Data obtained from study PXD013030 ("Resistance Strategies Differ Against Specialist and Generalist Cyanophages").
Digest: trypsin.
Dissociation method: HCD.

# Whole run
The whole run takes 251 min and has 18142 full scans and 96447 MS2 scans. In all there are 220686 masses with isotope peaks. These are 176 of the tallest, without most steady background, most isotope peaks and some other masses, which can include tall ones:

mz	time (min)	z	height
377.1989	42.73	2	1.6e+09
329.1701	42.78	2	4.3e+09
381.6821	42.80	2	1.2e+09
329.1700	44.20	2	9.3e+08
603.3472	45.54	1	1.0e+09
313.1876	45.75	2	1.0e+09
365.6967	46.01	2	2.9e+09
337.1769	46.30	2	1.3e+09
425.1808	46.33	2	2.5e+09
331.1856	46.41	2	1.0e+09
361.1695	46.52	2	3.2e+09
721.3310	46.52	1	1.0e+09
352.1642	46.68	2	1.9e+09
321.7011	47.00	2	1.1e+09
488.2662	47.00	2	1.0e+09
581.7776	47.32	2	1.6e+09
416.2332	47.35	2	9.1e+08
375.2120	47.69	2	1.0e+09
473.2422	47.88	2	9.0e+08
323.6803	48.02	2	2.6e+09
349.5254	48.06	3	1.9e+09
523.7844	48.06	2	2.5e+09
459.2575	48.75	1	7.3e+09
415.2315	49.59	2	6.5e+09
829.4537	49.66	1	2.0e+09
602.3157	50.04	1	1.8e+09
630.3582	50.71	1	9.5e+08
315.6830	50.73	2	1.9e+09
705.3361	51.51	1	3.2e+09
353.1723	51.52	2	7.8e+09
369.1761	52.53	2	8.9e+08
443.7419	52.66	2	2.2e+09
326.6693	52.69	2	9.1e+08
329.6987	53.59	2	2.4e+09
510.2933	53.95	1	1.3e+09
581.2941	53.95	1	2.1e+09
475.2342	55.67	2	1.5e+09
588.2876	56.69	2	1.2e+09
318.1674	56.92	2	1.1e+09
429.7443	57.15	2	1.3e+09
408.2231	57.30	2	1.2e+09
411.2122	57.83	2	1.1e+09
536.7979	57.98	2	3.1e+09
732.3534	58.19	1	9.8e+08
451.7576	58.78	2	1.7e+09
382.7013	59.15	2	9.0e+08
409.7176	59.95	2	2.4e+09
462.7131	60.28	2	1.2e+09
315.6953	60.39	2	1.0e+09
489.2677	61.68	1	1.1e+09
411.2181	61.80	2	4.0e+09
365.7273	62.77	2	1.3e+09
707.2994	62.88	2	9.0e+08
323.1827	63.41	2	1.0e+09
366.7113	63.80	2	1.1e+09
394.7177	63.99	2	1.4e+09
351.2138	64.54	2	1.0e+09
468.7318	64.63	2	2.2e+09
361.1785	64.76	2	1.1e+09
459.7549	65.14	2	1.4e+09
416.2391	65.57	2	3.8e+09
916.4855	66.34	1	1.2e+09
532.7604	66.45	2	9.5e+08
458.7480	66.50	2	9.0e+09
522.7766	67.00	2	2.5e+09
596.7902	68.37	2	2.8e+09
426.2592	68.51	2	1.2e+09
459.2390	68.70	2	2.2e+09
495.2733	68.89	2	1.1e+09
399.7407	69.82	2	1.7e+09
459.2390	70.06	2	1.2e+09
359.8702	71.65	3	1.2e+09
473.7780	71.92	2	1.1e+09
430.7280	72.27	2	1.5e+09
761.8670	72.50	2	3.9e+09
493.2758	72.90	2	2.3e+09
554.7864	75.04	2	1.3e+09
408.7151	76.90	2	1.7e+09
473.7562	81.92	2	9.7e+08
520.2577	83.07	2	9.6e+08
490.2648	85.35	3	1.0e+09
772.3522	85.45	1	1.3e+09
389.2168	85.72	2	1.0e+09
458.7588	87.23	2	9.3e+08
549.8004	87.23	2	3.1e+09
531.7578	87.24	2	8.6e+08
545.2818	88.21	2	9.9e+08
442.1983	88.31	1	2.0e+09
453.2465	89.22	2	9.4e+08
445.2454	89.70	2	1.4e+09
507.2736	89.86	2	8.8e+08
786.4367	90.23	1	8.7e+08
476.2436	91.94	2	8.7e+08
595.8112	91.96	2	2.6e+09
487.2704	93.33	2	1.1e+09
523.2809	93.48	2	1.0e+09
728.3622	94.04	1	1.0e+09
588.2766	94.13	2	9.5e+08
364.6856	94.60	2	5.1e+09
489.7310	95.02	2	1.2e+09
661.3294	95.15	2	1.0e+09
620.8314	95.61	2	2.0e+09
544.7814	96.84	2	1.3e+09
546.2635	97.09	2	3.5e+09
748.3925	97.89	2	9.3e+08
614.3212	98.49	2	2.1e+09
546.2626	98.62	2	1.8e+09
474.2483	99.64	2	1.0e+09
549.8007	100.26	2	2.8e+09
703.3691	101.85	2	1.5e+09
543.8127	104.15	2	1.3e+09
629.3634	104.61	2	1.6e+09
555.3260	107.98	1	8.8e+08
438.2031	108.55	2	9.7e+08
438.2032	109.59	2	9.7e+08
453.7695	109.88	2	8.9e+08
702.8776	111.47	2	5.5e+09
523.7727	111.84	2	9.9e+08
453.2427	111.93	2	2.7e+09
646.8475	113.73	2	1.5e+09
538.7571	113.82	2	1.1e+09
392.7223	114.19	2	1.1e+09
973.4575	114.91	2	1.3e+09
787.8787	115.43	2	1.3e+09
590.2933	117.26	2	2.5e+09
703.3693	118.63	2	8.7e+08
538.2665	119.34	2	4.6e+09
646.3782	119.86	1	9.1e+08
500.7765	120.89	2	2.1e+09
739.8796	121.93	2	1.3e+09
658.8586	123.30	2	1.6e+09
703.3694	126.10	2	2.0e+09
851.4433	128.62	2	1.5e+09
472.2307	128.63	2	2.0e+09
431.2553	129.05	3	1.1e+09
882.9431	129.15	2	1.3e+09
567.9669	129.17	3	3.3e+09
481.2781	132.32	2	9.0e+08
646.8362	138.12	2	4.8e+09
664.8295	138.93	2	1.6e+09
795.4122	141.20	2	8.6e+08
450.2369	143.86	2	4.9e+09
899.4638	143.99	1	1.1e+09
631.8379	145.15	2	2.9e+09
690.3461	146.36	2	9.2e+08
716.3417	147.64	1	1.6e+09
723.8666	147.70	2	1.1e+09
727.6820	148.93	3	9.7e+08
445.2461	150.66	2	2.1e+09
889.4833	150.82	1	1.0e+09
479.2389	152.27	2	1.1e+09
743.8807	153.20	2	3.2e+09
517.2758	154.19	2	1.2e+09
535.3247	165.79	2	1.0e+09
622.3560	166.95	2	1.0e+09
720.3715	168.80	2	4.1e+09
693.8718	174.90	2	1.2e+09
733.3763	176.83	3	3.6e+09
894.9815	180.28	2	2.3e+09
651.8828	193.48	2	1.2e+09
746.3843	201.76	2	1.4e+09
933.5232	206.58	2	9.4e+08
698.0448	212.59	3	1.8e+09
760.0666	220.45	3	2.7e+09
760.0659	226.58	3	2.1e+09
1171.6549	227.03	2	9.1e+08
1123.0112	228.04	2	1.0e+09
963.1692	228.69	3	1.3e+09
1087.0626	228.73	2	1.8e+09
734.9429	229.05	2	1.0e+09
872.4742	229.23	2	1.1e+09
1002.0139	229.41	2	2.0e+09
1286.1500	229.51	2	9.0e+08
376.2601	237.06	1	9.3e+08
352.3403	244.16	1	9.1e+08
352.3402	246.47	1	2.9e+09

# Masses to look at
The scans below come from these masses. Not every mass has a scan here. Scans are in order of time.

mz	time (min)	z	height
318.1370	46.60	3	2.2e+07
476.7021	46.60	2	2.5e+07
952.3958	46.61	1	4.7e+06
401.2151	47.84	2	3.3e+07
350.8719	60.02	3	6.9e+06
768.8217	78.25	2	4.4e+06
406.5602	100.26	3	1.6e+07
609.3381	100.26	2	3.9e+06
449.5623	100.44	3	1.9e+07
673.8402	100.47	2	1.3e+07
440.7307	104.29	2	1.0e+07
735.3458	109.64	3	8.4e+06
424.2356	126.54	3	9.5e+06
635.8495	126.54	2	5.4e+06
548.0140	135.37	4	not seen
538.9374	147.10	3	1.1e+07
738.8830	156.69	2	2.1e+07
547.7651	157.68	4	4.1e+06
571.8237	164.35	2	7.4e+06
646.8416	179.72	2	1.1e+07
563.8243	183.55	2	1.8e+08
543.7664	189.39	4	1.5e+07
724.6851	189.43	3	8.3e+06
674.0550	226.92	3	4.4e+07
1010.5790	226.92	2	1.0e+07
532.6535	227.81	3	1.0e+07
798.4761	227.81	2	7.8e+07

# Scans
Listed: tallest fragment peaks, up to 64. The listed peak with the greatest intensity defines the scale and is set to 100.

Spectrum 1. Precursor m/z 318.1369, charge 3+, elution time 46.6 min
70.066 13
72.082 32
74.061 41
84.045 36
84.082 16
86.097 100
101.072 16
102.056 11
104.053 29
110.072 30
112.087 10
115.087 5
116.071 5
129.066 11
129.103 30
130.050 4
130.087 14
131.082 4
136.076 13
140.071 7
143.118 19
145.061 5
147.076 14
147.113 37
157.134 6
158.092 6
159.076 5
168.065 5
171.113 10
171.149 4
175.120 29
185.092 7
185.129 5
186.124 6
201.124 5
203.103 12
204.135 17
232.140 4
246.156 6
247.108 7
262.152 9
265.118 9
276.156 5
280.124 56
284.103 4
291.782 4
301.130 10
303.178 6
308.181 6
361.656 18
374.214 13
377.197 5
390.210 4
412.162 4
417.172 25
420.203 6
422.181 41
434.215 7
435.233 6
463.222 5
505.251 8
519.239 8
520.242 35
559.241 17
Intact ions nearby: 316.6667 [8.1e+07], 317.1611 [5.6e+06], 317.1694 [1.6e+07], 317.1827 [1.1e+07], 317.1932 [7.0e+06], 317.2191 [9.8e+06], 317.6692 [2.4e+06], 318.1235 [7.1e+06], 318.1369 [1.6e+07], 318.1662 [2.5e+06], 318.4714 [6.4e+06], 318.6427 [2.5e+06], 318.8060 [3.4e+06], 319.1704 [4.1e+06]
Leading candidate: TEYHC[+57.0215]SR [99%]
Ions assigned:
y1	175.120
y2	262.152
y3	422.181
y4	559.241
y4(2+)	280.124
y5(2+)	361.656
y1-NH3	158.092
y6-H2O(2+)	417.172
a1	74.061
a2	203.103
Imm-E-H2O	84.045
Imm-E	102.056
Imm-H	110.072
Imm-R-NH3	112.087
Imm-Y	136.076

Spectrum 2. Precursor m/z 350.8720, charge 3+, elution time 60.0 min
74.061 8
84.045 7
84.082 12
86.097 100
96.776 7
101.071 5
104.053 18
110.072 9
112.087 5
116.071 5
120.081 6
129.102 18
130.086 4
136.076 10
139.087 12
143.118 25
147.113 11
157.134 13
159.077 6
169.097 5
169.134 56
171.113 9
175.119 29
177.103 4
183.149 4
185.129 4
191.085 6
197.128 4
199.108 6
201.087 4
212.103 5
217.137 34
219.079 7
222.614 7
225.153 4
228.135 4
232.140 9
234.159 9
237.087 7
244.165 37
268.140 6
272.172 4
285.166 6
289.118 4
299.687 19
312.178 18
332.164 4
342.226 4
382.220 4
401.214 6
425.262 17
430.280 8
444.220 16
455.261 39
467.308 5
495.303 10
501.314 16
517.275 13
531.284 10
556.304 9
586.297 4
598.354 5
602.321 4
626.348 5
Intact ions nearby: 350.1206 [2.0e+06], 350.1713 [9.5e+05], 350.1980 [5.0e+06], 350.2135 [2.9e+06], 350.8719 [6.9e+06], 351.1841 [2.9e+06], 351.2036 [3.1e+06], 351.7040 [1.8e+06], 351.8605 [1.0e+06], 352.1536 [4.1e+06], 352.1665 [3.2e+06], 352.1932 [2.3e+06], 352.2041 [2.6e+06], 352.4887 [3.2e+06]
Leading candidate: QRPIMIHR [99%]
Ions assigned:
y1	175.119
y2	312.178
y3	425.262
y4	556.304
b2	285.166
b3	382.220
b4	495.303
b5	626.348
b2-NH3	268.140
a1	101.071
a4	467.308
Imm-Q-NH3	84.045
Imm-L/I	86.097
Imm-M	104.053
Imm-H	110.072
Imm-R-NH3	112.087

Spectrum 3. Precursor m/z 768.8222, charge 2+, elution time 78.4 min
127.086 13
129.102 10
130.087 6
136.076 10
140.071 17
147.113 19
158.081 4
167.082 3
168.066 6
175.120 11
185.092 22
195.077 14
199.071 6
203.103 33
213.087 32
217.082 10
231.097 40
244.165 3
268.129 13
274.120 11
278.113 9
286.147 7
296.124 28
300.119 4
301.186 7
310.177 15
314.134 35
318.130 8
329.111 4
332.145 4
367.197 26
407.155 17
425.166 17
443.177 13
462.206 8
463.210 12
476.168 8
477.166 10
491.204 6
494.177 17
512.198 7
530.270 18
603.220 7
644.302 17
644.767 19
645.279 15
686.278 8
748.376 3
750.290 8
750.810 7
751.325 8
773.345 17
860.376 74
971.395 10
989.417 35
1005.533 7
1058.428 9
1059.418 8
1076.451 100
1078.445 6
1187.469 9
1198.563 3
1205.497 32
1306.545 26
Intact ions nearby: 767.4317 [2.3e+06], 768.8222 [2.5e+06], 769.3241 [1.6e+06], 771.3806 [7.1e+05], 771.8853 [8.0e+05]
Leading candidate: ETTESESQ[+0.9840]NYGYK [65%]; ETTESESQN[+0.9840]YGYK [35%]
These differ only in where the modification sits.
Ions assigned (top candidate):
y1	147.113
y2	310.177
y3	367.197
y5	644.302
y6	773.345
y7	860.376
y8	989.417
y9	1076.451
y10	1205.497
y11	1306.545
b2	231.097
b3	332.145
y1-H2O	129.102
y1-NH3	130.087
y9-NH3	1059.418
y11-H2O(2+)	644.767
b2-H2O	213.087
b3-H2O	314.134
b4-H2O	443.177
a2	203.103
ES-H2O internal	199.071
ES internal	217.082
NY internal	278.113
TES-H2O internal	300.119
TES internal	318.130
Q[+0.9840]NY internal	407.155
Imm-Y	136.076

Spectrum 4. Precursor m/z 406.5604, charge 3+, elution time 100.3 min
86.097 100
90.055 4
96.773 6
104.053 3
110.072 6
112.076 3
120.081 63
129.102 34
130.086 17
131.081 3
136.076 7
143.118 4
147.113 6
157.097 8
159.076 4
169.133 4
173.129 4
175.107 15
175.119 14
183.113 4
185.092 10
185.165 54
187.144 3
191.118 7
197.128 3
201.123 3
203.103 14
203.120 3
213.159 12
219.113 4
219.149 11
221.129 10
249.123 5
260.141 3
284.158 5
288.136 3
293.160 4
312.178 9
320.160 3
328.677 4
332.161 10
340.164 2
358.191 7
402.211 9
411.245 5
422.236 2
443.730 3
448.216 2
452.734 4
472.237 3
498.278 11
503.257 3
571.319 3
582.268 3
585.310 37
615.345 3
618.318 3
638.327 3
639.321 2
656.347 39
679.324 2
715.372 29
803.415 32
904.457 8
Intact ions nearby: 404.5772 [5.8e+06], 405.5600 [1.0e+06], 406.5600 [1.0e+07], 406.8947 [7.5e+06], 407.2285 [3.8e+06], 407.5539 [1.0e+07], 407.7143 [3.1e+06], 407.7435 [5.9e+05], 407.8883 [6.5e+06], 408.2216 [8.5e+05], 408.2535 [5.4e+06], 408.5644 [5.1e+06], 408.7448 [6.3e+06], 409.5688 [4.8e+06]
Leading candidate: IVTTFASSVHR [99%]
Ions assigned:
y1	175.119
y2	312.178
y3	411.245
y4	498.278
y5	585.310
y5(2+)	293.160
y6	656.347
y6(2+)	328.677
y7	803.415
y7(2+)	402.211
y8	904.457
y8(2+)	452.734
y9(2+)	503.257
b2	213.159
y6-NH3	639.321
y6-NH3(2+)	320.160
y8-H2O(2+)	443.730
b6-H2O	615.345
a2	185.165
AS-CO internal	131.081
AS internal	159.076
VT-CO internal	173.129
TT-CO internal	175.107
VT-H2O internal	183.113
TT-H2O internal	185.092
FA-CO internal	191.118
VT internal	201.123
TT internal	203.103
FA internal	219.113
TF-CO internal	221.129
TF internal	249.123
Imm-L/I	86.097
Imm-H	110.072
Imm-F	120.081

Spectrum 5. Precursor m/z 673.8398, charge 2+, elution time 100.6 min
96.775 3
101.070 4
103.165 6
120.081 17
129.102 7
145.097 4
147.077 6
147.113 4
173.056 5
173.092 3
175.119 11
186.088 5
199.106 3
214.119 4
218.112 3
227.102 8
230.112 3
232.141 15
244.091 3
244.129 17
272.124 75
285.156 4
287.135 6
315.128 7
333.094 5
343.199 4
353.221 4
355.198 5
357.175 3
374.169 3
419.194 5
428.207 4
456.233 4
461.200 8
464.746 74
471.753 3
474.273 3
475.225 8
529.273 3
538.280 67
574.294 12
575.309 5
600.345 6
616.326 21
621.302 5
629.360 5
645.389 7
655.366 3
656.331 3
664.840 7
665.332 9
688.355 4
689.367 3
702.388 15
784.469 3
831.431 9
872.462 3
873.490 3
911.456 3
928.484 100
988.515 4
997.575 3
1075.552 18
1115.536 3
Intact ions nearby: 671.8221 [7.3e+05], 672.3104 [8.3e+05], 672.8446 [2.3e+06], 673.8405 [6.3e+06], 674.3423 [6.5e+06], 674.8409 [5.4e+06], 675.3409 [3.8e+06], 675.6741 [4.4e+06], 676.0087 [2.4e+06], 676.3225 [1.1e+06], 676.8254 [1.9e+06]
Leading candidate: DGVFPEKVNEGR [99%]
Ions assigned:
y1	175.119
y2	232.141
y4	475.225
y5	574.294
y6	702.388
y7	831.431
y8	928.484
y8(2+)	464.746
y9	1075.552
y9(2+)	538.280
y11(2+)	616.326
b2	173.056
b3	272.124
b4	419.194
b10	1115.536
y8-NH3	911.456
y8-NH3(2+)	456.233
y9-H2O(2+)	529.273
a3	244.129
precursor-NH3(2+)	665.332
PE-CO internal	199.106
VN internal	214.119
PE internal	227.102
NE internal	244.091
PEK internal	355.198
FPE internal	374.169
Imm-F	120.081

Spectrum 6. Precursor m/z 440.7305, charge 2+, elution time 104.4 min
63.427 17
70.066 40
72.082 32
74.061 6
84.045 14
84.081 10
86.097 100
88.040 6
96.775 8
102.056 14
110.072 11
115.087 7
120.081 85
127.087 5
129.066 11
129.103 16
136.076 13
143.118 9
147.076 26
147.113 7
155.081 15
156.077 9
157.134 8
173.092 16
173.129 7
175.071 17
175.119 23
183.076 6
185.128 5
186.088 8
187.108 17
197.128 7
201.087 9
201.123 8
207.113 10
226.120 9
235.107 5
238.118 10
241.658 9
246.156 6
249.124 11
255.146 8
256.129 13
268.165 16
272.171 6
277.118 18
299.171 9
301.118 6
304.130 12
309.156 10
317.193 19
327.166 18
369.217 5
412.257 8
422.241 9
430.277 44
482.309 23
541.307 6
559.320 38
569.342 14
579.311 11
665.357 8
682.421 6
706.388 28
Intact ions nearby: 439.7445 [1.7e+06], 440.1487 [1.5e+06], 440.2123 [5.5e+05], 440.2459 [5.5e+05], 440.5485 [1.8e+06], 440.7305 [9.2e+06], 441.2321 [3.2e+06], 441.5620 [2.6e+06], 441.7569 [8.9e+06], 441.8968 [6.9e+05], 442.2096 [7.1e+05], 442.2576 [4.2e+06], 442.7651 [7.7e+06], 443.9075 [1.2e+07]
Leading candidate: SSFELAAR [99%]
Ions assigned:
y1	175.119
y2	246.156
y3	317.193
y4	430.277
y5	559.320
y6	706.388
b2	175.071
y5-H2O	541.307
b3-H2O	304.130
a2	147.076
LA-CO internal	157.134
LA internal	185.128
SF-CO internal	207.113
SF internal	235.107
FE-CO internal	249.124
FE internal	277.118
Imm-E-H2O	84.045
Imm-L/I	86.097
Imm-E	102.056
Imm-F	120.081

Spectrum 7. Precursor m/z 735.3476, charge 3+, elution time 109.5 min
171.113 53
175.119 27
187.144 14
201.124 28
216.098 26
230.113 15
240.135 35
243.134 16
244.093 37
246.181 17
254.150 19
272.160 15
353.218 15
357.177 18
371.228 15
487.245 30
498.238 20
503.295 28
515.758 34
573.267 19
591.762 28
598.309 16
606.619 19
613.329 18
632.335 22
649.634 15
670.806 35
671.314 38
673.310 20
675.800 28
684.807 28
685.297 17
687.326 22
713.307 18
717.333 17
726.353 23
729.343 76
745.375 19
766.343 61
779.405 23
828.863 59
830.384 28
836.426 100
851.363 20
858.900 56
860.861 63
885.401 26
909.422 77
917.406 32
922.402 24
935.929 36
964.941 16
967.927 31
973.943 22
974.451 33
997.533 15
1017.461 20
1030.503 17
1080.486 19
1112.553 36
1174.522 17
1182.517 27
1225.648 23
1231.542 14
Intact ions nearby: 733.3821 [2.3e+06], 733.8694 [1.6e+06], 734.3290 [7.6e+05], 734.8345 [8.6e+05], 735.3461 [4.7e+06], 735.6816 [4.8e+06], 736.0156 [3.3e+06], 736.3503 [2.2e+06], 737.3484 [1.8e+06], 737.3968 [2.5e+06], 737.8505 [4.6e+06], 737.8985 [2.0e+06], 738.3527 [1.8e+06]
Leading candidate: AVVTLSEM[+15.9949]M[+15.9949]EAGAHFGHQTR [90%]
Ions assigned:
y1	175.119
y5	598.309
y6	745.375
y15(2+)	860.861
y16(2+)	917.406
y17(2+)	967.927
y18(2+)	1017.461
b2	171.113
b4	371.228
b18(2+)	964.941
y15-CH4SO(2+)	828.863
y16-CH4SO(2+)	885.401
y17-CH4SO(2+)	935.929
b4-H2O	353.218
precursor-H2O(3+)	729.343

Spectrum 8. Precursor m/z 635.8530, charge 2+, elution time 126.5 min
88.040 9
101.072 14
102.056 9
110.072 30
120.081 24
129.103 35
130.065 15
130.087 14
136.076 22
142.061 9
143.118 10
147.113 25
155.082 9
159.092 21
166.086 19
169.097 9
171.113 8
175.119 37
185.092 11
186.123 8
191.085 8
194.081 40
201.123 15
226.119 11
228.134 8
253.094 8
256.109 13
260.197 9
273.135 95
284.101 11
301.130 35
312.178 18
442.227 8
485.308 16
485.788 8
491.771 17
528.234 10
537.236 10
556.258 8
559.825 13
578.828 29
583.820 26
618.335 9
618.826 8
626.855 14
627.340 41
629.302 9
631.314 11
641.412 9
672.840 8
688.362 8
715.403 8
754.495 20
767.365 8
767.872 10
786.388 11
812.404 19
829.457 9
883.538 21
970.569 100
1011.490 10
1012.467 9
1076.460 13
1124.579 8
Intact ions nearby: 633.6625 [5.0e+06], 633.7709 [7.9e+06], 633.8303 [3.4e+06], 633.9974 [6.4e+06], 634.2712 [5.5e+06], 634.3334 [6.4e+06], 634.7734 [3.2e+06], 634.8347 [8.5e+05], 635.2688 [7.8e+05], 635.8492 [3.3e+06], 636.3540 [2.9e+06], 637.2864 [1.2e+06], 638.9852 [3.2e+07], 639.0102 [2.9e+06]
Leading candidate: NWSELRPQLK [99%]
Ions assigned:
y1	147.113
y2	260.197
y4	485.308
y5	641.412
y6	754.495
y7	883.538
y8	970.569
y8(2+)	485.788
y9(2+)	578.828
b2	301.130
b6	786.388
b7(2+)	442.227
b9	1124.579
y1-H2O	129.103
y1-NH3	130.087
b2-NH3	284.101
a2	273.135
precursor-NH3(2+)	627.340
PQ internal	226.119
Imm-Q	101.072
Imm-E	102.056
Imm-W	159.092

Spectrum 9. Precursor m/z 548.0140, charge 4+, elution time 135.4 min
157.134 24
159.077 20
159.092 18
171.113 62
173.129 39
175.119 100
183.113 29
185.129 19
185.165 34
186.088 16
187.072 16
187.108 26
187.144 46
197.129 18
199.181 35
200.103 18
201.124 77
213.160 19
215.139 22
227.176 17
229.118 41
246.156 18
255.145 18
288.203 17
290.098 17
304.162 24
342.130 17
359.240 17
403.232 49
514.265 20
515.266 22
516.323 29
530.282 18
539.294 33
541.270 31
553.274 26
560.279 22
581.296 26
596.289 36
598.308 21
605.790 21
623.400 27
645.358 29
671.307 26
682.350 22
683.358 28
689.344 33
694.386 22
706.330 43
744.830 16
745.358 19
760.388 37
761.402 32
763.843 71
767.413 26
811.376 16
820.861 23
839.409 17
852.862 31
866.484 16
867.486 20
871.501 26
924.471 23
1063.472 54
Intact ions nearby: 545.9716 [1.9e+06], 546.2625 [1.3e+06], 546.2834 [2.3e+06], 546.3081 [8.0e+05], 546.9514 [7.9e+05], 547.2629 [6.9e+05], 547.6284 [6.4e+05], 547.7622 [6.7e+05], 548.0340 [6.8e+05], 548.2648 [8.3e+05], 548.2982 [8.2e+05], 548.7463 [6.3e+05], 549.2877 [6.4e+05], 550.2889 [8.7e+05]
Leading candidate: AVVTLSEM[+15.9949]MEAGAHFGHQTR isolated at M+1 [75%]; AVVTLSEMM[+15.9949]EAGAHFGHQTR isolated at M+1 [10%]
These differ only in where the modification sits.
Ions assigned (top candidate):
y1	175.119
y5	598.308
y5(3+)	200.103
y10(2+)	541.270
y11(2+)	605.790
y12(2+)	671.307
y13(2+)	744.830
y15(2+)	852.862
y19(3+)	706.330
b2	171.113
y15-CH4SO(2+)	820.861

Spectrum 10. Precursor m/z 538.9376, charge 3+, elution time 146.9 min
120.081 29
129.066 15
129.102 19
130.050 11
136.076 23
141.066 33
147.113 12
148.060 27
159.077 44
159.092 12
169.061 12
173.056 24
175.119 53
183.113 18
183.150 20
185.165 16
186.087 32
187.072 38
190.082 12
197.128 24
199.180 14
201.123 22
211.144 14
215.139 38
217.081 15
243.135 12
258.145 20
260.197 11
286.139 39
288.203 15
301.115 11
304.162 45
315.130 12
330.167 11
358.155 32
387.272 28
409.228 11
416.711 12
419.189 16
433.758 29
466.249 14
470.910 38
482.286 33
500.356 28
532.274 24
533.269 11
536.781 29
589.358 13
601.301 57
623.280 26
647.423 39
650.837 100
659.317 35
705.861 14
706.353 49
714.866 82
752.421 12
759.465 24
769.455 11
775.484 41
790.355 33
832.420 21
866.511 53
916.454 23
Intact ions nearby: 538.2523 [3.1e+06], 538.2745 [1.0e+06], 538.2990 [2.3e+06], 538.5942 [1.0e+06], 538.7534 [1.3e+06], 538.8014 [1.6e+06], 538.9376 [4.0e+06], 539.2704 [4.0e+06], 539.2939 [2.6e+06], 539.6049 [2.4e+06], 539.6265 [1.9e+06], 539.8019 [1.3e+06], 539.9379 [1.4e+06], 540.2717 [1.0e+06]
Leading candidate: GEQVERPPVWMMR [99%]
Ions assigned:
y1	175.119
y4	623.280
y7	916.454
y8(2+)	536.781
y9(2+)	601.301
y10(2+)	650.837
y11(2+)	714.866
b2	187.072
b3	315.130
y3-H2O	419.189
y11-H2O(2+)	705.861
y11-NH3(2+)	706.353
b2-H2O	169.061
a2	159.077
Imm-W	159.092

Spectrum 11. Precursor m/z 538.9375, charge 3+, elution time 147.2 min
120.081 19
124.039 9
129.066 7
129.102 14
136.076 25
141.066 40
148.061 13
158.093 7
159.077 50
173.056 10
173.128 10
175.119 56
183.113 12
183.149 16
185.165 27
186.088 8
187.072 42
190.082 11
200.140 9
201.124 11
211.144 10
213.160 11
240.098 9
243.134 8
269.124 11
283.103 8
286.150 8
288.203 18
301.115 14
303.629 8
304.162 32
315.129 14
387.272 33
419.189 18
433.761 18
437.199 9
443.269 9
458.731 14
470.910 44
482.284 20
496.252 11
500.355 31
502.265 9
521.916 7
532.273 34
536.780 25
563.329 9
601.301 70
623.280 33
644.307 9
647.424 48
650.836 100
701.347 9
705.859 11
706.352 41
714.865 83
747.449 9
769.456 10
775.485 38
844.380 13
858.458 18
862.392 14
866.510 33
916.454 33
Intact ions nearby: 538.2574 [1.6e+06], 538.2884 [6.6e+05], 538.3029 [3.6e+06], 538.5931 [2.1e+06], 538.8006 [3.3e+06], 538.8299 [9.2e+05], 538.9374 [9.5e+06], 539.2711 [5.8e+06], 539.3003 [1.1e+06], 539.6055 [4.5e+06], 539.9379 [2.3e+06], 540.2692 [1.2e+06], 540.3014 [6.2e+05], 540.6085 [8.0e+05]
The same precursor as scan 10 and at about the same time. The peaks in common include that scan's b3, y1, y4, y7, y8(2+), y9(2+), y10(2+) and y11(2+).
Leading candidate: GEQVERPPVWMMR [99%]
Ions assigned:
y1	175.119
y3	437.199
y4	623.280
y7	916.454
y7(2+)	458.731
y8(2+)	536.780
y9(2+)	601.301
y10(2+)	650.836
y11(2+)	714.865
b2	187.072
b3	315.129
y1-NH3	158.093
y3-H2O	419.189
y4-NH3(2+)	303.629
y11-H2O(2+)	705.859
y11-NH3(2+)	706.352
a2	159.077
ER internal	286.150

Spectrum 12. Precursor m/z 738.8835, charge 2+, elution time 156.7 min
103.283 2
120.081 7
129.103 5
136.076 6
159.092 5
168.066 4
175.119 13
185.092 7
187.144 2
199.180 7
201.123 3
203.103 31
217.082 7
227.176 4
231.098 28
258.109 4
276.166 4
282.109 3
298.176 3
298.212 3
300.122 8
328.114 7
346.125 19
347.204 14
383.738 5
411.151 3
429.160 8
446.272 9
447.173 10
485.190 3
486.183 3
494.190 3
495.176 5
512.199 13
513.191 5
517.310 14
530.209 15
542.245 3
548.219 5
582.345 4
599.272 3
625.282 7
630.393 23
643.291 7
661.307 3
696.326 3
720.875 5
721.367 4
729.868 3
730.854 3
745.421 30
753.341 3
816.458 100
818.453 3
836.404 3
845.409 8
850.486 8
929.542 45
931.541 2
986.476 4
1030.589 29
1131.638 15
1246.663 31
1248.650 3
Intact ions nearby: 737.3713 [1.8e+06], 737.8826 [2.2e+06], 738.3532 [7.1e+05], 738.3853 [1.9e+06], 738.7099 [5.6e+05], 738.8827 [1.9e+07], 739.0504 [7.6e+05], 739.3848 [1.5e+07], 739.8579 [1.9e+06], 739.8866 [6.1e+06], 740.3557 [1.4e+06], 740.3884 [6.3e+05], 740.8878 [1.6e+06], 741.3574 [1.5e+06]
Leading candidate: TEDTTIADLAVATR [99%]
Ions assigned:
y1	175.119
y2	276.166
y3	347.204
y4	446.272
y5	517.310
y6	630.393
y7	745.421
y8	816.458
y9	929.542
y10	1030.589
y11	1131.638
y12	1246.663
b2	231.098
b3	346.125
b4	447.173
b5	548.219
b6	661.307
b3-H2O	328.114
b4-H2O	429.160
b5-H2O	530.209
b6-H2O	643.291
a2	203.103
DT internal	217.082

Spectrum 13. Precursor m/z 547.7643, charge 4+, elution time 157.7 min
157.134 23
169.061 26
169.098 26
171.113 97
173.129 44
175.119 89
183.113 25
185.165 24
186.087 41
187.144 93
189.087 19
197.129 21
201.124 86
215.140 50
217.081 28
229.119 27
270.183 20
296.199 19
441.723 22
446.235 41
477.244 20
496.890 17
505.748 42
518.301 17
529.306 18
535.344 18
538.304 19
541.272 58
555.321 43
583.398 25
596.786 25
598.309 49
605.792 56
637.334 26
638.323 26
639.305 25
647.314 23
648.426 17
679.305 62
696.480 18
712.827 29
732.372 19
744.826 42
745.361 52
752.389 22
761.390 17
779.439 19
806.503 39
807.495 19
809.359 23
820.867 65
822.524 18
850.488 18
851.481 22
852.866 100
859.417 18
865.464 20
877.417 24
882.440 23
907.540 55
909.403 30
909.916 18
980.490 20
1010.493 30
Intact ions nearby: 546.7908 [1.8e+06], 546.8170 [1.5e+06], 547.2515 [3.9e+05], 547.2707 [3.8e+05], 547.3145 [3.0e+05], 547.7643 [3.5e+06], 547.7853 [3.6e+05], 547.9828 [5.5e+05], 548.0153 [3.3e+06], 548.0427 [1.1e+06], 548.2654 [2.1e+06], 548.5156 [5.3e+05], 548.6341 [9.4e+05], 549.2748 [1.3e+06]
Compared with scan 7, the neutral mass is about 15.99 Da lighter. Shared peaks include that scan's b2, y1, y5 and y6. Shifted by that mass, divided by the ion's charge: that scan's y15(2+) to 852.866, y16(2+) to 909.403.
Leading candidate: AVVTLSEMM[+15.9949]EAGAHFGHQTR [90%]; AVVTLSEM[+15.9949]MEAGAHFGHQTR [5%]
These differ only in where the modification sits.
Ions assigned (top candidate):
y1	175.119
y5	598.309
y6	745.361
y7	882.440
y7(2+)	441.723
y8(2+)	477.244
y9	1010.493
y9(2+)	505.748
y10(2+)	541.272
y11(2+)	605.792
y12(2+)	679.305
y13(2+)	744.826
y13(3+)	496.890
y14(2+)	809.359
y15(2+)	852.866
y16(2+)	909.403
b2	171.113
b3	270.183
y11-H2O(2+)	596.786
y12-CH4SO(2+)	647.314
y13-CH4SO(2+)	712.827
y15-CH4SO(2+)	820.867

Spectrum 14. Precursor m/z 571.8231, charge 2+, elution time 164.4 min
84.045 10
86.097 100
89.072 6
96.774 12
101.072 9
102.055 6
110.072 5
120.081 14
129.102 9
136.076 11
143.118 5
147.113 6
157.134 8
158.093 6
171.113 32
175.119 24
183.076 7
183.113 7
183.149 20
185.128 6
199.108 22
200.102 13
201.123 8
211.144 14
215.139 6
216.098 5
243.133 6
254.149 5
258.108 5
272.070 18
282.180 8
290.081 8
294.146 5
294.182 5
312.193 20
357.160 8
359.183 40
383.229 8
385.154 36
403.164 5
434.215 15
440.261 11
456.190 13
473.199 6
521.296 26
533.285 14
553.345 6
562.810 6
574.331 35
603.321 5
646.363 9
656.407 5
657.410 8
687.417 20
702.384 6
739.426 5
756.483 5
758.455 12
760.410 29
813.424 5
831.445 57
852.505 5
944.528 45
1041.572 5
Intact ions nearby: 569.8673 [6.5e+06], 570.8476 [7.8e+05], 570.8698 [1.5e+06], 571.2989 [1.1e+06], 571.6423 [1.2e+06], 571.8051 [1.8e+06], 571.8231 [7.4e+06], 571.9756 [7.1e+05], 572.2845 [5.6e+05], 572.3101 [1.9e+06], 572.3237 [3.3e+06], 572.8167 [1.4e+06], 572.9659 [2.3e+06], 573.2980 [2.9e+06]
Leading candidate: TPLANLVGW[+15.9949]R [75%]; other [25%]
Ions assigned:
y1	175.119
y3	434.215
y4	533.285
y5	646.363
y6	760.410
y7	831.445
y8	944.528
y9	1041.572
y9(2+)	521.296
b2	199.108
b3	312.193
b4	383.229
y1-NH3	158.093
y2-H2O	359.183
b3-H2O	294.182
a2	171.113
precursor-H2O(2+)	562.810
LA-CO internal	157.134
PL-CO internal	183.149
LA internal	185.128
PL internal	211.144
PLA internal	282.180
Imm-L/I	86.097

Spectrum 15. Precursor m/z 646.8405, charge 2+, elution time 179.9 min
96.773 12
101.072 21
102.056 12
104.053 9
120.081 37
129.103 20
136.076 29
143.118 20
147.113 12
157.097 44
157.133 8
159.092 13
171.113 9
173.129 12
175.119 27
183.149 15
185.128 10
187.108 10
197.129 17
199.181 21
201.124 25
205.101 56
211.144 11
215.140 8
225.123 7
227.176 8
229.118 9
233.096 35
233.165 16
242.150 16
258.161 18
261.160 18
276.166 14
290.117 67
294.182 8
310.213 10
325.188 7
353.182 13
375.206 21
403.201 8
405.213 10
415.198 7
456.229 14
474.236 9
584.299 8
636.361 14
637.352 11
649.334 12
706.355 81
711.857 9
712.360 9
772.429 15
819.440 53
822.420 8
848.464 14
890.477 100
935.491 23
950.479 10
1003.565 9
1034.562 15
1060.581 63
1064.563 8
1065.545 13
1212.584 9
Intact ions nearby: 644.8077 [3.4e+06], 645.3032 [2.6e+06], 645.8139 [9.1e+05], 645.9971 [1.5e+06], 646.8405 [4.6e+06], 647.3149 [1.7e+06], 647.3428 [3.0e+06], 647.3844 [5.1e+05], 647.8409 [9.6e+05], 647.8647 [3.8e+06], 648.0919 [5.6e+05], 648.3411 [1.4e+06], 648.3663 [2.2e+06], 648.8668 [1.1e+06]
Leading candidate: TMGIALGMIETR [99%]
Ions assigned:
y1	175.119
y2	276.166
y3	405.213
y5	649.334
y6	706.355
y7	819.440
y8	890.477
y9	1003.565
y10	1060.581
b2	233.096
b3	290.117
b4	403.201
b5	474.236
b5-H2O	456.229
a2	205.101
a4	375.206
GI-CO internal	143.118
IA-CO internal	157.133
GI internal	171.113
IA internal	185.128
GIA internal	242.150
Imm-E	102.056
Imm-M	104.053

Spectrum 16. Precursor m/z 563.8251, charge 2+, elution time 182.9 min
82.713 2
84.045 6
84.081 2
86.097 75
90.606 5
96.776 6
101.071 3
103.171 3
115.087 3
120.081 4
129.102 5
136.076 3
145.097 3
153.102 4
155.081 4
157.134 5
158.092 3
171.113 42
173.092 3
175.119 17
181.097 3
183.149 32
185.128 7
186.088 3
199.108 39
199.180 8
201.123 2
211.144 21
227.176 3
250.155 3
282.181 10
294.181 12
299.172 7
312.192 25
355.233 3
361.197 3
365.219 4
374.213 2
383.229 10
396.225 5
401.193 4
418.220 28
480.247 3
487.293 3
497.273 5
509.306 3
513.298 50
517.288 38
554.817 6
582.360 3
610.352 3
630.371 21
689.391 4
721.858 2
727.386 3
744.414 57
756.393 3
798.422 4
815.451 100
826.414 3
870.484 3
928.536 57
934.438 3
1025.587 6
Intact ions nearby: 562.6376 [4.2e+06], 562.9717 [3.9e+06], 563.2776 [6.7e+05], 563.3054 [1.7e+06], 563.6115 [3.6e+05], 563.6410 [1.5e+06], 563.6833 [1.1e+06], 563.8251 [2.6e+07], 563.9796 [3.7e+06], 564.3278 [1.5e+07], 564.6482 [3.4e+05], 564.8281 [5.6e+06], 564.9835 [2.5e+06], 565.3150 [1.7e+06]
Leading candidate: TPLANLVGWR [70%]; TPIANLVGWR [30%]
These differ only by I and L, which have the same mass.
Ions assigned (top candidate):
y1	175.119
y2	361.197
y3	418.220
y4	517.288
y5	630.371
y6	744.414
y7	815.451
y8	928.536
y9	1025.587
y9(2+)	513.298
b2	199.108
b3	312.192
b4	383.229
b5	497.273
b6	610.352
y1-NH3	158.092
y3-NH3	401.193
y6-NH3	727.386
y7-NH3	798.422
b2-H2O	181.097
b3-H2O	294.181
b4-H2O	365.219
b5-NH3	480.247
a2	171.113
a4	355.233
a6	582.360
precursor-H2O(2+)	554.817
LA-CO internal	157.134
PL-CO internal	183.149
LA internal	185.128
AN internal	186.088
PL internal	211.144
PLA internal	282.181
LAN internal	299.172
PLAN internal	396.225
PLANL internal	509.306
Imm-L/I	86.097

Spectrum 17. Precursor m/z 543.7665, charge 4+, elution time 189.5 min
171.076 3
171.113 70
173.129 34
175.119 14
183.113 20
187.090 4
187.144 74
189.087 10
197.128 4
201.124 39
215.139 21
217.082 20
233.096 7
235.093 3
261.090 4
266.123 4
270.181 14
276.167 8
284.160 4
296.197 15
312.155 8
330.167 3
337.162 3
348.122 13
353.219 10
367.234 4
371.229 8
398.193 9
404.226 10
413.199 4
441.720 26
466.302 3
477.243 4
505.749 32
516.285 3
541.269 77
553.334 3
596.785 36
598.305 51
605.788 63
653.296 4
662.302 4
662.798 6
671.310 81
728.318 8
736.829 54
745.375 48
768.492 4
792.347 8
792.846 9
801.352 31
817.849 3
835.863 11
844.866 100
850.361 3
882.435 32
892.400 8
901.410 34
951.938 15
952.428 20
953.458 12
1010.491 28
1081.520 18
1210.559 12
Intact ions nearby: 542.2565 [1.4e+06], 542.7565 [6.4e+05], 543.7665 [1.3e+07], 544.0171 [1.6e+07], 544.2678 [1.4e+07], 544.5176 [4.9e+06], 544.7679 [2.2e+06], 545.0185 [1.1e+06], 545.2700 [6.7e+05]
Relative to scan 13, the neutral mass is about 15.99 Da lighter. Shared peaks include that scan's y6, y7, y7(2+), y8(2+), y9, y9(2+), y10(2+) and y11(2+). Moved by the same mass, divided by the ion's charge: that scan's y12(2+) to 671.310, y13(2+) to 736.829, y14(2+) to 801.352, y15(2+) to 844.866, y16(2+) to 901.410.
Leading candidate: AVVTLSEMMEAGAHFGHQTR [99%]
Ions assigned:
y1	175.119
y2	276.167
y3	404.226
y5	598.305
y6	745.375
y7	882.435
y7(2+)	441.720
y8(2+)	477.243
y9	1010.491
y9(2+)	505.749
y10	1081.520
y10(2+)	541.269
y11(2+)	605.788
y12(2+)	671.310
y13(2+)	736.829
y14(2+)	801.352
y15(2+)	844.866
y16(2+)	901.410
y17(2+)	951.938
b2	171.113
b3	270.181
b4	371.229
y11-H2O(2+)	596.785
y12-H2O(2+)	662.302
y12-NH3(2+)	662.798
y13-NH3(2+)	728.318
y14-H2O(2+)	792.347
y15-H2O(2+)	835.863
y16-H2O(2+)	892.400
b4-H2O	353.219
b5-H2O	466.302
b6-H2O	553.334
VT-CO internal	173.129
VT-H2O internal	183.113
TL-CO internal	187.144
SE-CO internal	189.087
TL-H2O internal	197.128
VT internal	201.124
TL internal	215.139
SE internal	217.082
EM-CO internal	233.096
EM internal	261.090
HQ internal	266.123
LSE-H2O internal	312.155
LSE internal	330.167
AGAH internal	337.162
SEM internal	348.122
y14-H2O(2+) iso1	792.846

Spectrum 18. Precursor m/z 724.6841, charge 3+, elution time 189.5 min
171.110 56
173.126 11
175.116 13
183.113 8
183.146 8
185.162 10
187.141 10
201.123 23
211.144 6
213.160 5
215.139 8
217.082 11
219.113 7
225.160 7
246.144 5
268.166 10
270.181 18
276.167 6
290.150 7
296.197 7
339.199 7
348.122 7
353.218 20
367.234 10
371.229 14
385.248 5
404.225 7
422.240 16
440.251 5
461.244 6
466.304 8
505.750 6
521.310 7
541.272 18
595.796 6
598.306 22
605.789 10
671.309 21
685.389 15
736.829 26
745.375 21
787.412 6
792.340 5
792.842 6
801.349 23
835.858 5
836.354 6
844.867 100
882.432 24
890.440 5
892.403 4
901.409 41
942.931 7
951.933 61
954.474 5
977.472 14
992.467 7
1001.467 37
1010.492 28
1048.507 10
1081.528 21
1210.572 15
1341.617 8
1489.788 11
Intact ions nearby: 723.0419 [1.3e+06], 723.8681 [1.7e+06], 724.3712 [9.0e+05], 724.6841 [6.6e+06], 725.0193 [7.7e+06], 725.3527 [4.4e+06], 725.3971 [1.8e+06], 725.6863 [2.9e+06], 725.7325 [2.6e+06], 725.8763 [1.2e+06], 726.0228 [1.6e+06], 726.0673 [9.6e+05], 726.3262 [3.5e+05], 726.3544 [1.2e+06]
The same neutral mass as scan 17, at another charge and at about the same time. Recurring here: scan 17's y10(2+), y11(2+), y12(2+), y13(2+), y14(2+), y15(2+), y16(2+) and y17(2+).
Leading candidate: AVVTLSEMMEAGAHFGHQTR [99%]
Ions assigned:
y1	175.116
y2	276.167
y3	404.225
y5	598.306
y6	745.375
y7	882.432
y9	1010.492
y9(2+)	505.750
y10	1081.528
y10(2+)	541.272
y11	1210.572
y11(2+)	605.789
y12	1341.617
y12(2+)	671.309
y13(2+)	736.829
y14(2+)	801.349
y15(2+)	844.867
y16(2+)	901.409
y17(2+)	951.933
y18(2+)	1001.467
b2	171.110
b3	270.181
b4	371.229
y14-H2O(2+)	792.340
y14-NH3(2+)	792.842
y15-H2O(2+)	835.858
y15-NH3(2+)	836.354
y16-H2O(2+)	892.403
y17-H2O(2+)	942.931
b4-H2O	353.218
b5-H2O	466.304
VT-H2O internal	183.113
VT internal	201.123
TL internal	215.139
SE internal	217.082
SEM internal	348.122

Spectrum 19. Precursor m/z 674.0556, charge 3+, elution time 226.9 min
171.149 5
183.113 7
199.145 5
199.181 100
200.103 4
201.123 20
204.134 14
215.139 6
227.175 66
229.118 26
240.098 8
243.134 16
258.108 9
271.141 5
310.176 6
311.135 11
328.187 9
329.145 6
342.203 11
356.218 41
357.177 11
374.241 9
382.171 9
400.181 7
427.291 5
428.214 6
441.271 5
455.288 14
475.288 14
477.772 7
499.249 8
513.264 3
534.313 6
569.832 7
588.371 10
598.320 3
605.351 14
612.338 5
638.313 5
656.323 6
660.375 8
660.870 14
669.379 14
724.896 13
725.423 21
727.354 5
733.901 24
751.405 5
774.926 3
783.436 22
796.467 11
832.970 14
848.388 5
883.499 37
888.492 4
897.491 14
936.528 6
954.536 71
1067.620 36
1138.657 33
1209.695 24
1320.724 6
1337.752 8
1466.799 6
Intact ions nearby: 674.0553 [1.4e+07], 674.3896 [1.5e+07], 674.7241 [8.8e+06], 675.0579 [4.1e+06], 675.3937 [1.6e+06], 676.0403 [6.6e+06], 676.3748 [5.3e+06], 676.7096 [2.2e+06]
Leading candidate: ILEVVEQAAIASAHLTGLGK [99%]
Ions assigned:
y2	204.134
y4	374.241
y5	475.288
y6	588.371
y8	796.467
y9	883.499
y10	954.536
y10(2+)	477.772
y11	1067.620
y11(2+)	534.313
y12	1138.657
y12(2+)	569.832
y13	1209.695
y13(2+)	605.351
y14	1337.752
y14(2+)	669.379
y15	1466.799
y15(2+)	733.901
y16(2+)	783.436
y17(2+)	832.970
y18(2+)	897.491
b2	227.175
b3	356.218
b4	455.288
y10-H2O	936.528
y14-NH3	1320.724
y14-H2O(2+)	660.375
y14-NH3(2+)	660.870
y15-H2O(2+)	724.896
y16-NH3(2+)	774.926
y18-H2O(2+)	888.492
a2	199.181
a4	427.291
VV-CO internal	171.149
VV internal	199.145
QA internal	200.103
EV-CO internal	201.123
LT internal	215.139
EV internal	229.118
EQ-H2O internal	240.098
LE internal	243.134
EQ internal	258.108
QAA internal	271.141
EVV-H2O internal	310.176
EQA-H2O internal	311.135
EVV internal	328.187
EQA internal	329.145
LEV internal	342.203
VEQ internal	357.177
EQAA internal	400.181
VEQA internal	428.214
LEVV internal	441.271

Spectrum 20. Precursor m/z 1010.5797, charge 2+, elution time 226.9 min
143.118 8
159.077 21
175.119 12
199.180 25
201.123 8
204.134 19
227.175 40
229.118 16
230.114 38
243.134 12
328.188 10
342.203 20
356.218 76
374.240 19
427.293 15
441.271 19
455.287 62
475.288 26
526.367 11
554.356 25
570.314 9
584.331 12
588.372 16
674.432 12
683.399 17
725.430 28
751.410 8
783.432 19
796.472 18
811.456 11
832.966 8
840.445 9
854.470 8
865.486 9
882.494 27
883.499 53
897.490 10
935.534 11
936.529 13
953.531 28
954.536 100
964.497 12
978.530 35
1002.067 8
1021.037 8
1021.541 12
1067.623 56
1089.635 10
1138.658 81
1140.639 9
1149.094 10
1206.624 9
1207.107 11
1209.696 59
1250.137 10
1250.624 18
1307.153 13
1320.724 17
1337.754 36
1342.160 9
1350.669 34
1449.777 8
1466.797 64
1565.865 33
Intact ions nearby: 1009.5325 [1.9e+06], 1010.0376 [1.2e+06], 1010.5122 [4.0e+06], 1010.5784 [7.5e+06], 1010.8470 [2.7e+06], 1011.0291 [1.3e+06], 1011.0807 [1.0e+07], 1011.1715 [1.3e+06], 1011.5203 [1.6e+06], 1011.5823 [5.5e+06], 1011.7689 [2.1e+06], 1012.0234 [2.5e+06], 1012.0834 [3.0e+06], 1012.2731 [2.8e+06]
The same neutral mass as scan 19, at another charge and at about the same time. The peaks in common include scan 19's y11, y12, y13, y14, y15, y16(2+), y17(2+) and y18(2+).
Leading candidate: ILEVVEQAAIASAHLTGLGK [99%]
Ions assigned:
y2	204.134
y4	374.240
y5	475.288
y6	588.372
y7	725.430
y8	796.472
y9	883.499
y10	954.536
y11	1067.623
y12	1138.658
y13	1209.696
y14	1337.754
y15	1466.797
y16	1565.865
y16(2+)	783.432
y17(2+)	832.966
y18(2+)	897.490
b2	227.175
b3	356.218
b4	455.287
b5	554.356
b6	683.399
b7	811.456
b8	882.494
b9	953.531
y9-H2O	865.486
y10-H2O	936.529
y14-NH3	1320.724
y15-NH3	1449.777
a2	199.180
a4	427.293
precursor-NH3(2+)	1002.067
AS internal	159.077
EV-CO internal	201.123
EV internal	229.118
ASA internal	230.114
LE internal	243.134
EVV internal	328.188
LEV internal	342.203
LEVV internal	441.271

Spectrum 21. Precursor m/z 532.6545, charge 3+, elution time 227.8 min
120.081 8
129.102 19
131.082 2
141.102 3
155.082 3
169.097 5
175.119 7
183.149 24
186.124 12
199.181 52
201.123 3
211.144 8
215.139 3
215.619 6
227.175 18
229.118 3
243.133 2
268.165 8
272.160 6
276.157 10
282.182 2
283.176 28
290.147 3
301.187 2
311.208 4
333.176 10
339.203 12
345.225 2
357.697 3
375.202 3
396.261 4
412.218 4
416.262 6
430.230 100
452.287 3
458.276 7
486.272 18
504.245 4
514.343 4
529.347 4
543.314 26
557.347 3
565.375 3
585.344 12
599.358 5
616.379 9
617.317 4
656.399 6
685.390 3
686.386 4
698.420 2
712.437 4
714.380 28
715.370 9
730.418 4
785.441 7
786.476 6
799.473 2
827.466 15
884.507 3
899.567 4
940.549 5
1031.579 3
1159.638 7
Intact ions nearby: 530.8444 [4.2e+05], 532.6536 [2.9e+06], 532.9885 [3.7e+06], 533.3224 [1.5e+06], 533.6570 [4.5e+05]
Leading candidate: IIPIGAFVEILPGKE [99%]
Ions assigned:
y2	276.157
y3	333.176
y4	430.230
y4(2+)	215.619
y5	543.314
y5(2+)	272.160
y6	656.399
y7	785.441
y8	884.507
y9	1031.579
y11	1159.638
y13(2+)	685.390
b2	227.175
b6	565.375
b7	712.437
b9	940.549
y4-H2O	412.218
a2	199.181
PG internal	155.082
IP-CO internal	183.149
GK internal	186.124
VE-CO internal	201.123
IP internal	211.144
EI-CO internal	215.139
VE internal	229.118
EI internal	243.133
PIG internal	268.165
PGK internal	283.176
PIGA internal	339.203
GAFV internal	375.202
LPGK internal	396.261
PIGAF internal	486.272
PIGAFV internal	585.344
Imm-F	120.081

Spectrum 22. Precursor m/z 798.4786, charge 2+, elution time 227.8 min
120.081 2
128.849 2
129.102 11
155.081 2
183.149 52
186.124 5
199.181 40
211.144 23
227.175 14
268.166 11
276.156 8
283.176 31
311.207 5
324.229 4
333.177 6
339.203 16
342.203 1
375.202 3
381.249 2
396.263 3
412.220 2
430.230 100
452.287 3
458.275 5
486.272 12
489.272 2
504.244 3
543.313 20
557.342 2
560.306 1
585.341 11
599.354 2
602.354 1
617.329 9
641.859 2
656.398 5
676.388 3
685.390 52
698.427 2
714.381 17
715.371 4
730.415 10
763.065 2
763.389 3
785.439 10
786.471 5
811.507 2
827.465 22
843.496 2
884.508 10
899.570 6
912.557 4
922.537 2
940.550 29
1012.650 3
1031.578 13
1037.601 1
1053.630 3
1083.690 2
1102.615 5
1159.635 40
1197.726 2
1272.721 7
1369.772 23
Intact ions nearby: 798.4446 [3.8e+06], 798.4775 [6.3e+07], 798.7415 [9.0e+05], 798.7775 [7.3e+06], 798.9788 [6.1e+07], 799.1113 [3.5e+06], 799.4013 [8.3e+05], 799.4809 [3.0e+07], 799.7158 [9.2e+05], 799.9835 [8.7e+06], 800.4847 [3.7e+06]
The same neutral mass as scan 21, at another charge and at about the same time. Shared peaks include that scan's y4, y5, y6, y7, y8, y9, y11 and y13(2+).
Leading candidate: IIPIGAFVEILPGKE [99%]
Ions assigned:
y2	276.156
y3	333.177
y4	430.230
y5	543.313
y6	656.398
y7	785.439
y8	884.508
y9	1031.578
y10	1102.615
y11	1159.635
y12	1272.721
y13	1369.772
y13(2+)	685.390
b2	227.175
b3	324.229
b8	811.507
b9	940.550
b10	1053.630
y4-H2O	412.220
y13-H2O(2+)	676.388
b9-H2O	922.537
a2	199.181
a9	912.557
PG internal	155.081
IP-CO internal	183.149
GK internal	186.124
IP internal	211.144
PIG internal	268.166
PGK internal	283.176
PIGA internal	339.203
VEI internal	342.203
GAFV internal	375.202
IPIG internal	381.249
LPGK internal	396.263
PIGAF internal	486.272
FVEI internal	489.272
PIGAFV internal	585.341
Imm-F	120.081

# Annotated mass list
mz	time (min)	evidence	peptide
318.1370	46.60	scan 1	TEYHC[+57.0215]SR
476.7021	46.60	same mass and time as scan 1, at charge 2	TEYHC[+57.0215]SR
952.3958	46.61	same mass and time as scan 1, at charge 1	TEYHC[+57.0215]SR
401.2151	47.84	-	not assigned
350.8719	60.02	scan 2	QRPIMIHR
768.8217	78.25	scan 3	ETTESESQ[+0.9840]NYGYK (site uncertain)
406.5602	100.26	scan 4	IVTTFASSVHR
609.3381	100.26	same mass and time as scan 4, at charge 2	IVTTFASSVHR
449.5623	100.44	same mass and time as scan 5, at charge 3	DGVFPEKVNEGR
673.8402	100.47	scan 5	DGVFPEKVNEGR
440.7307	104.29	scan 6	SSFELAAR
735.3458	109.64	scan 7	AVVTLSEM[+15.9949]M[+15.9949]EAGAHFGHQTR
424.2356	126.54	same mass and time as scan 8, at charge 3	NWSELRPQLK
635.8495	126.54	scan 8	NWSELRPQLK
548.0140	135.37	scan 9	AVVTLSEM[+15.9949]MEAGAHFGHQTR isolated at M+1 (site uncertain)
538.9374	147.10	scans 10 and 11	GEQVERPPVWMMR
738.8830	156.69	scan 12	TEDTTIADLAVATR
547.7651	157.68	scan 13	AVVTLSEMM[+15.9949]EAGAHFGHQTR (site uncertain)
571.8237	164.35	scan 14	TPLANLVGW[+15.9949]R (uncertain)
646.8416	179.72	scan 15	TMGIALGMIETR
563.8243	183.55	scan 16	TPLANLVGWR (I or L uncertain)
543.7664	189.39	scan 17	AVVTLSEMMEAGAHFGHQTR
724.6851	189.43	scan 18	AVVTLSEMMEAGAHFGHQTR
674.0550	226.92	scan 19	ILEVVEQAAIASAHLTGLGK
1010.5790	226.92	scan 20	ILEVVEQAAIASAHLTGLGK
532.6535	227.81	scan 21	IIPIGAFVEILPGKE
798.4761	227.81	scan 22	IIPIGAFVEILPGKE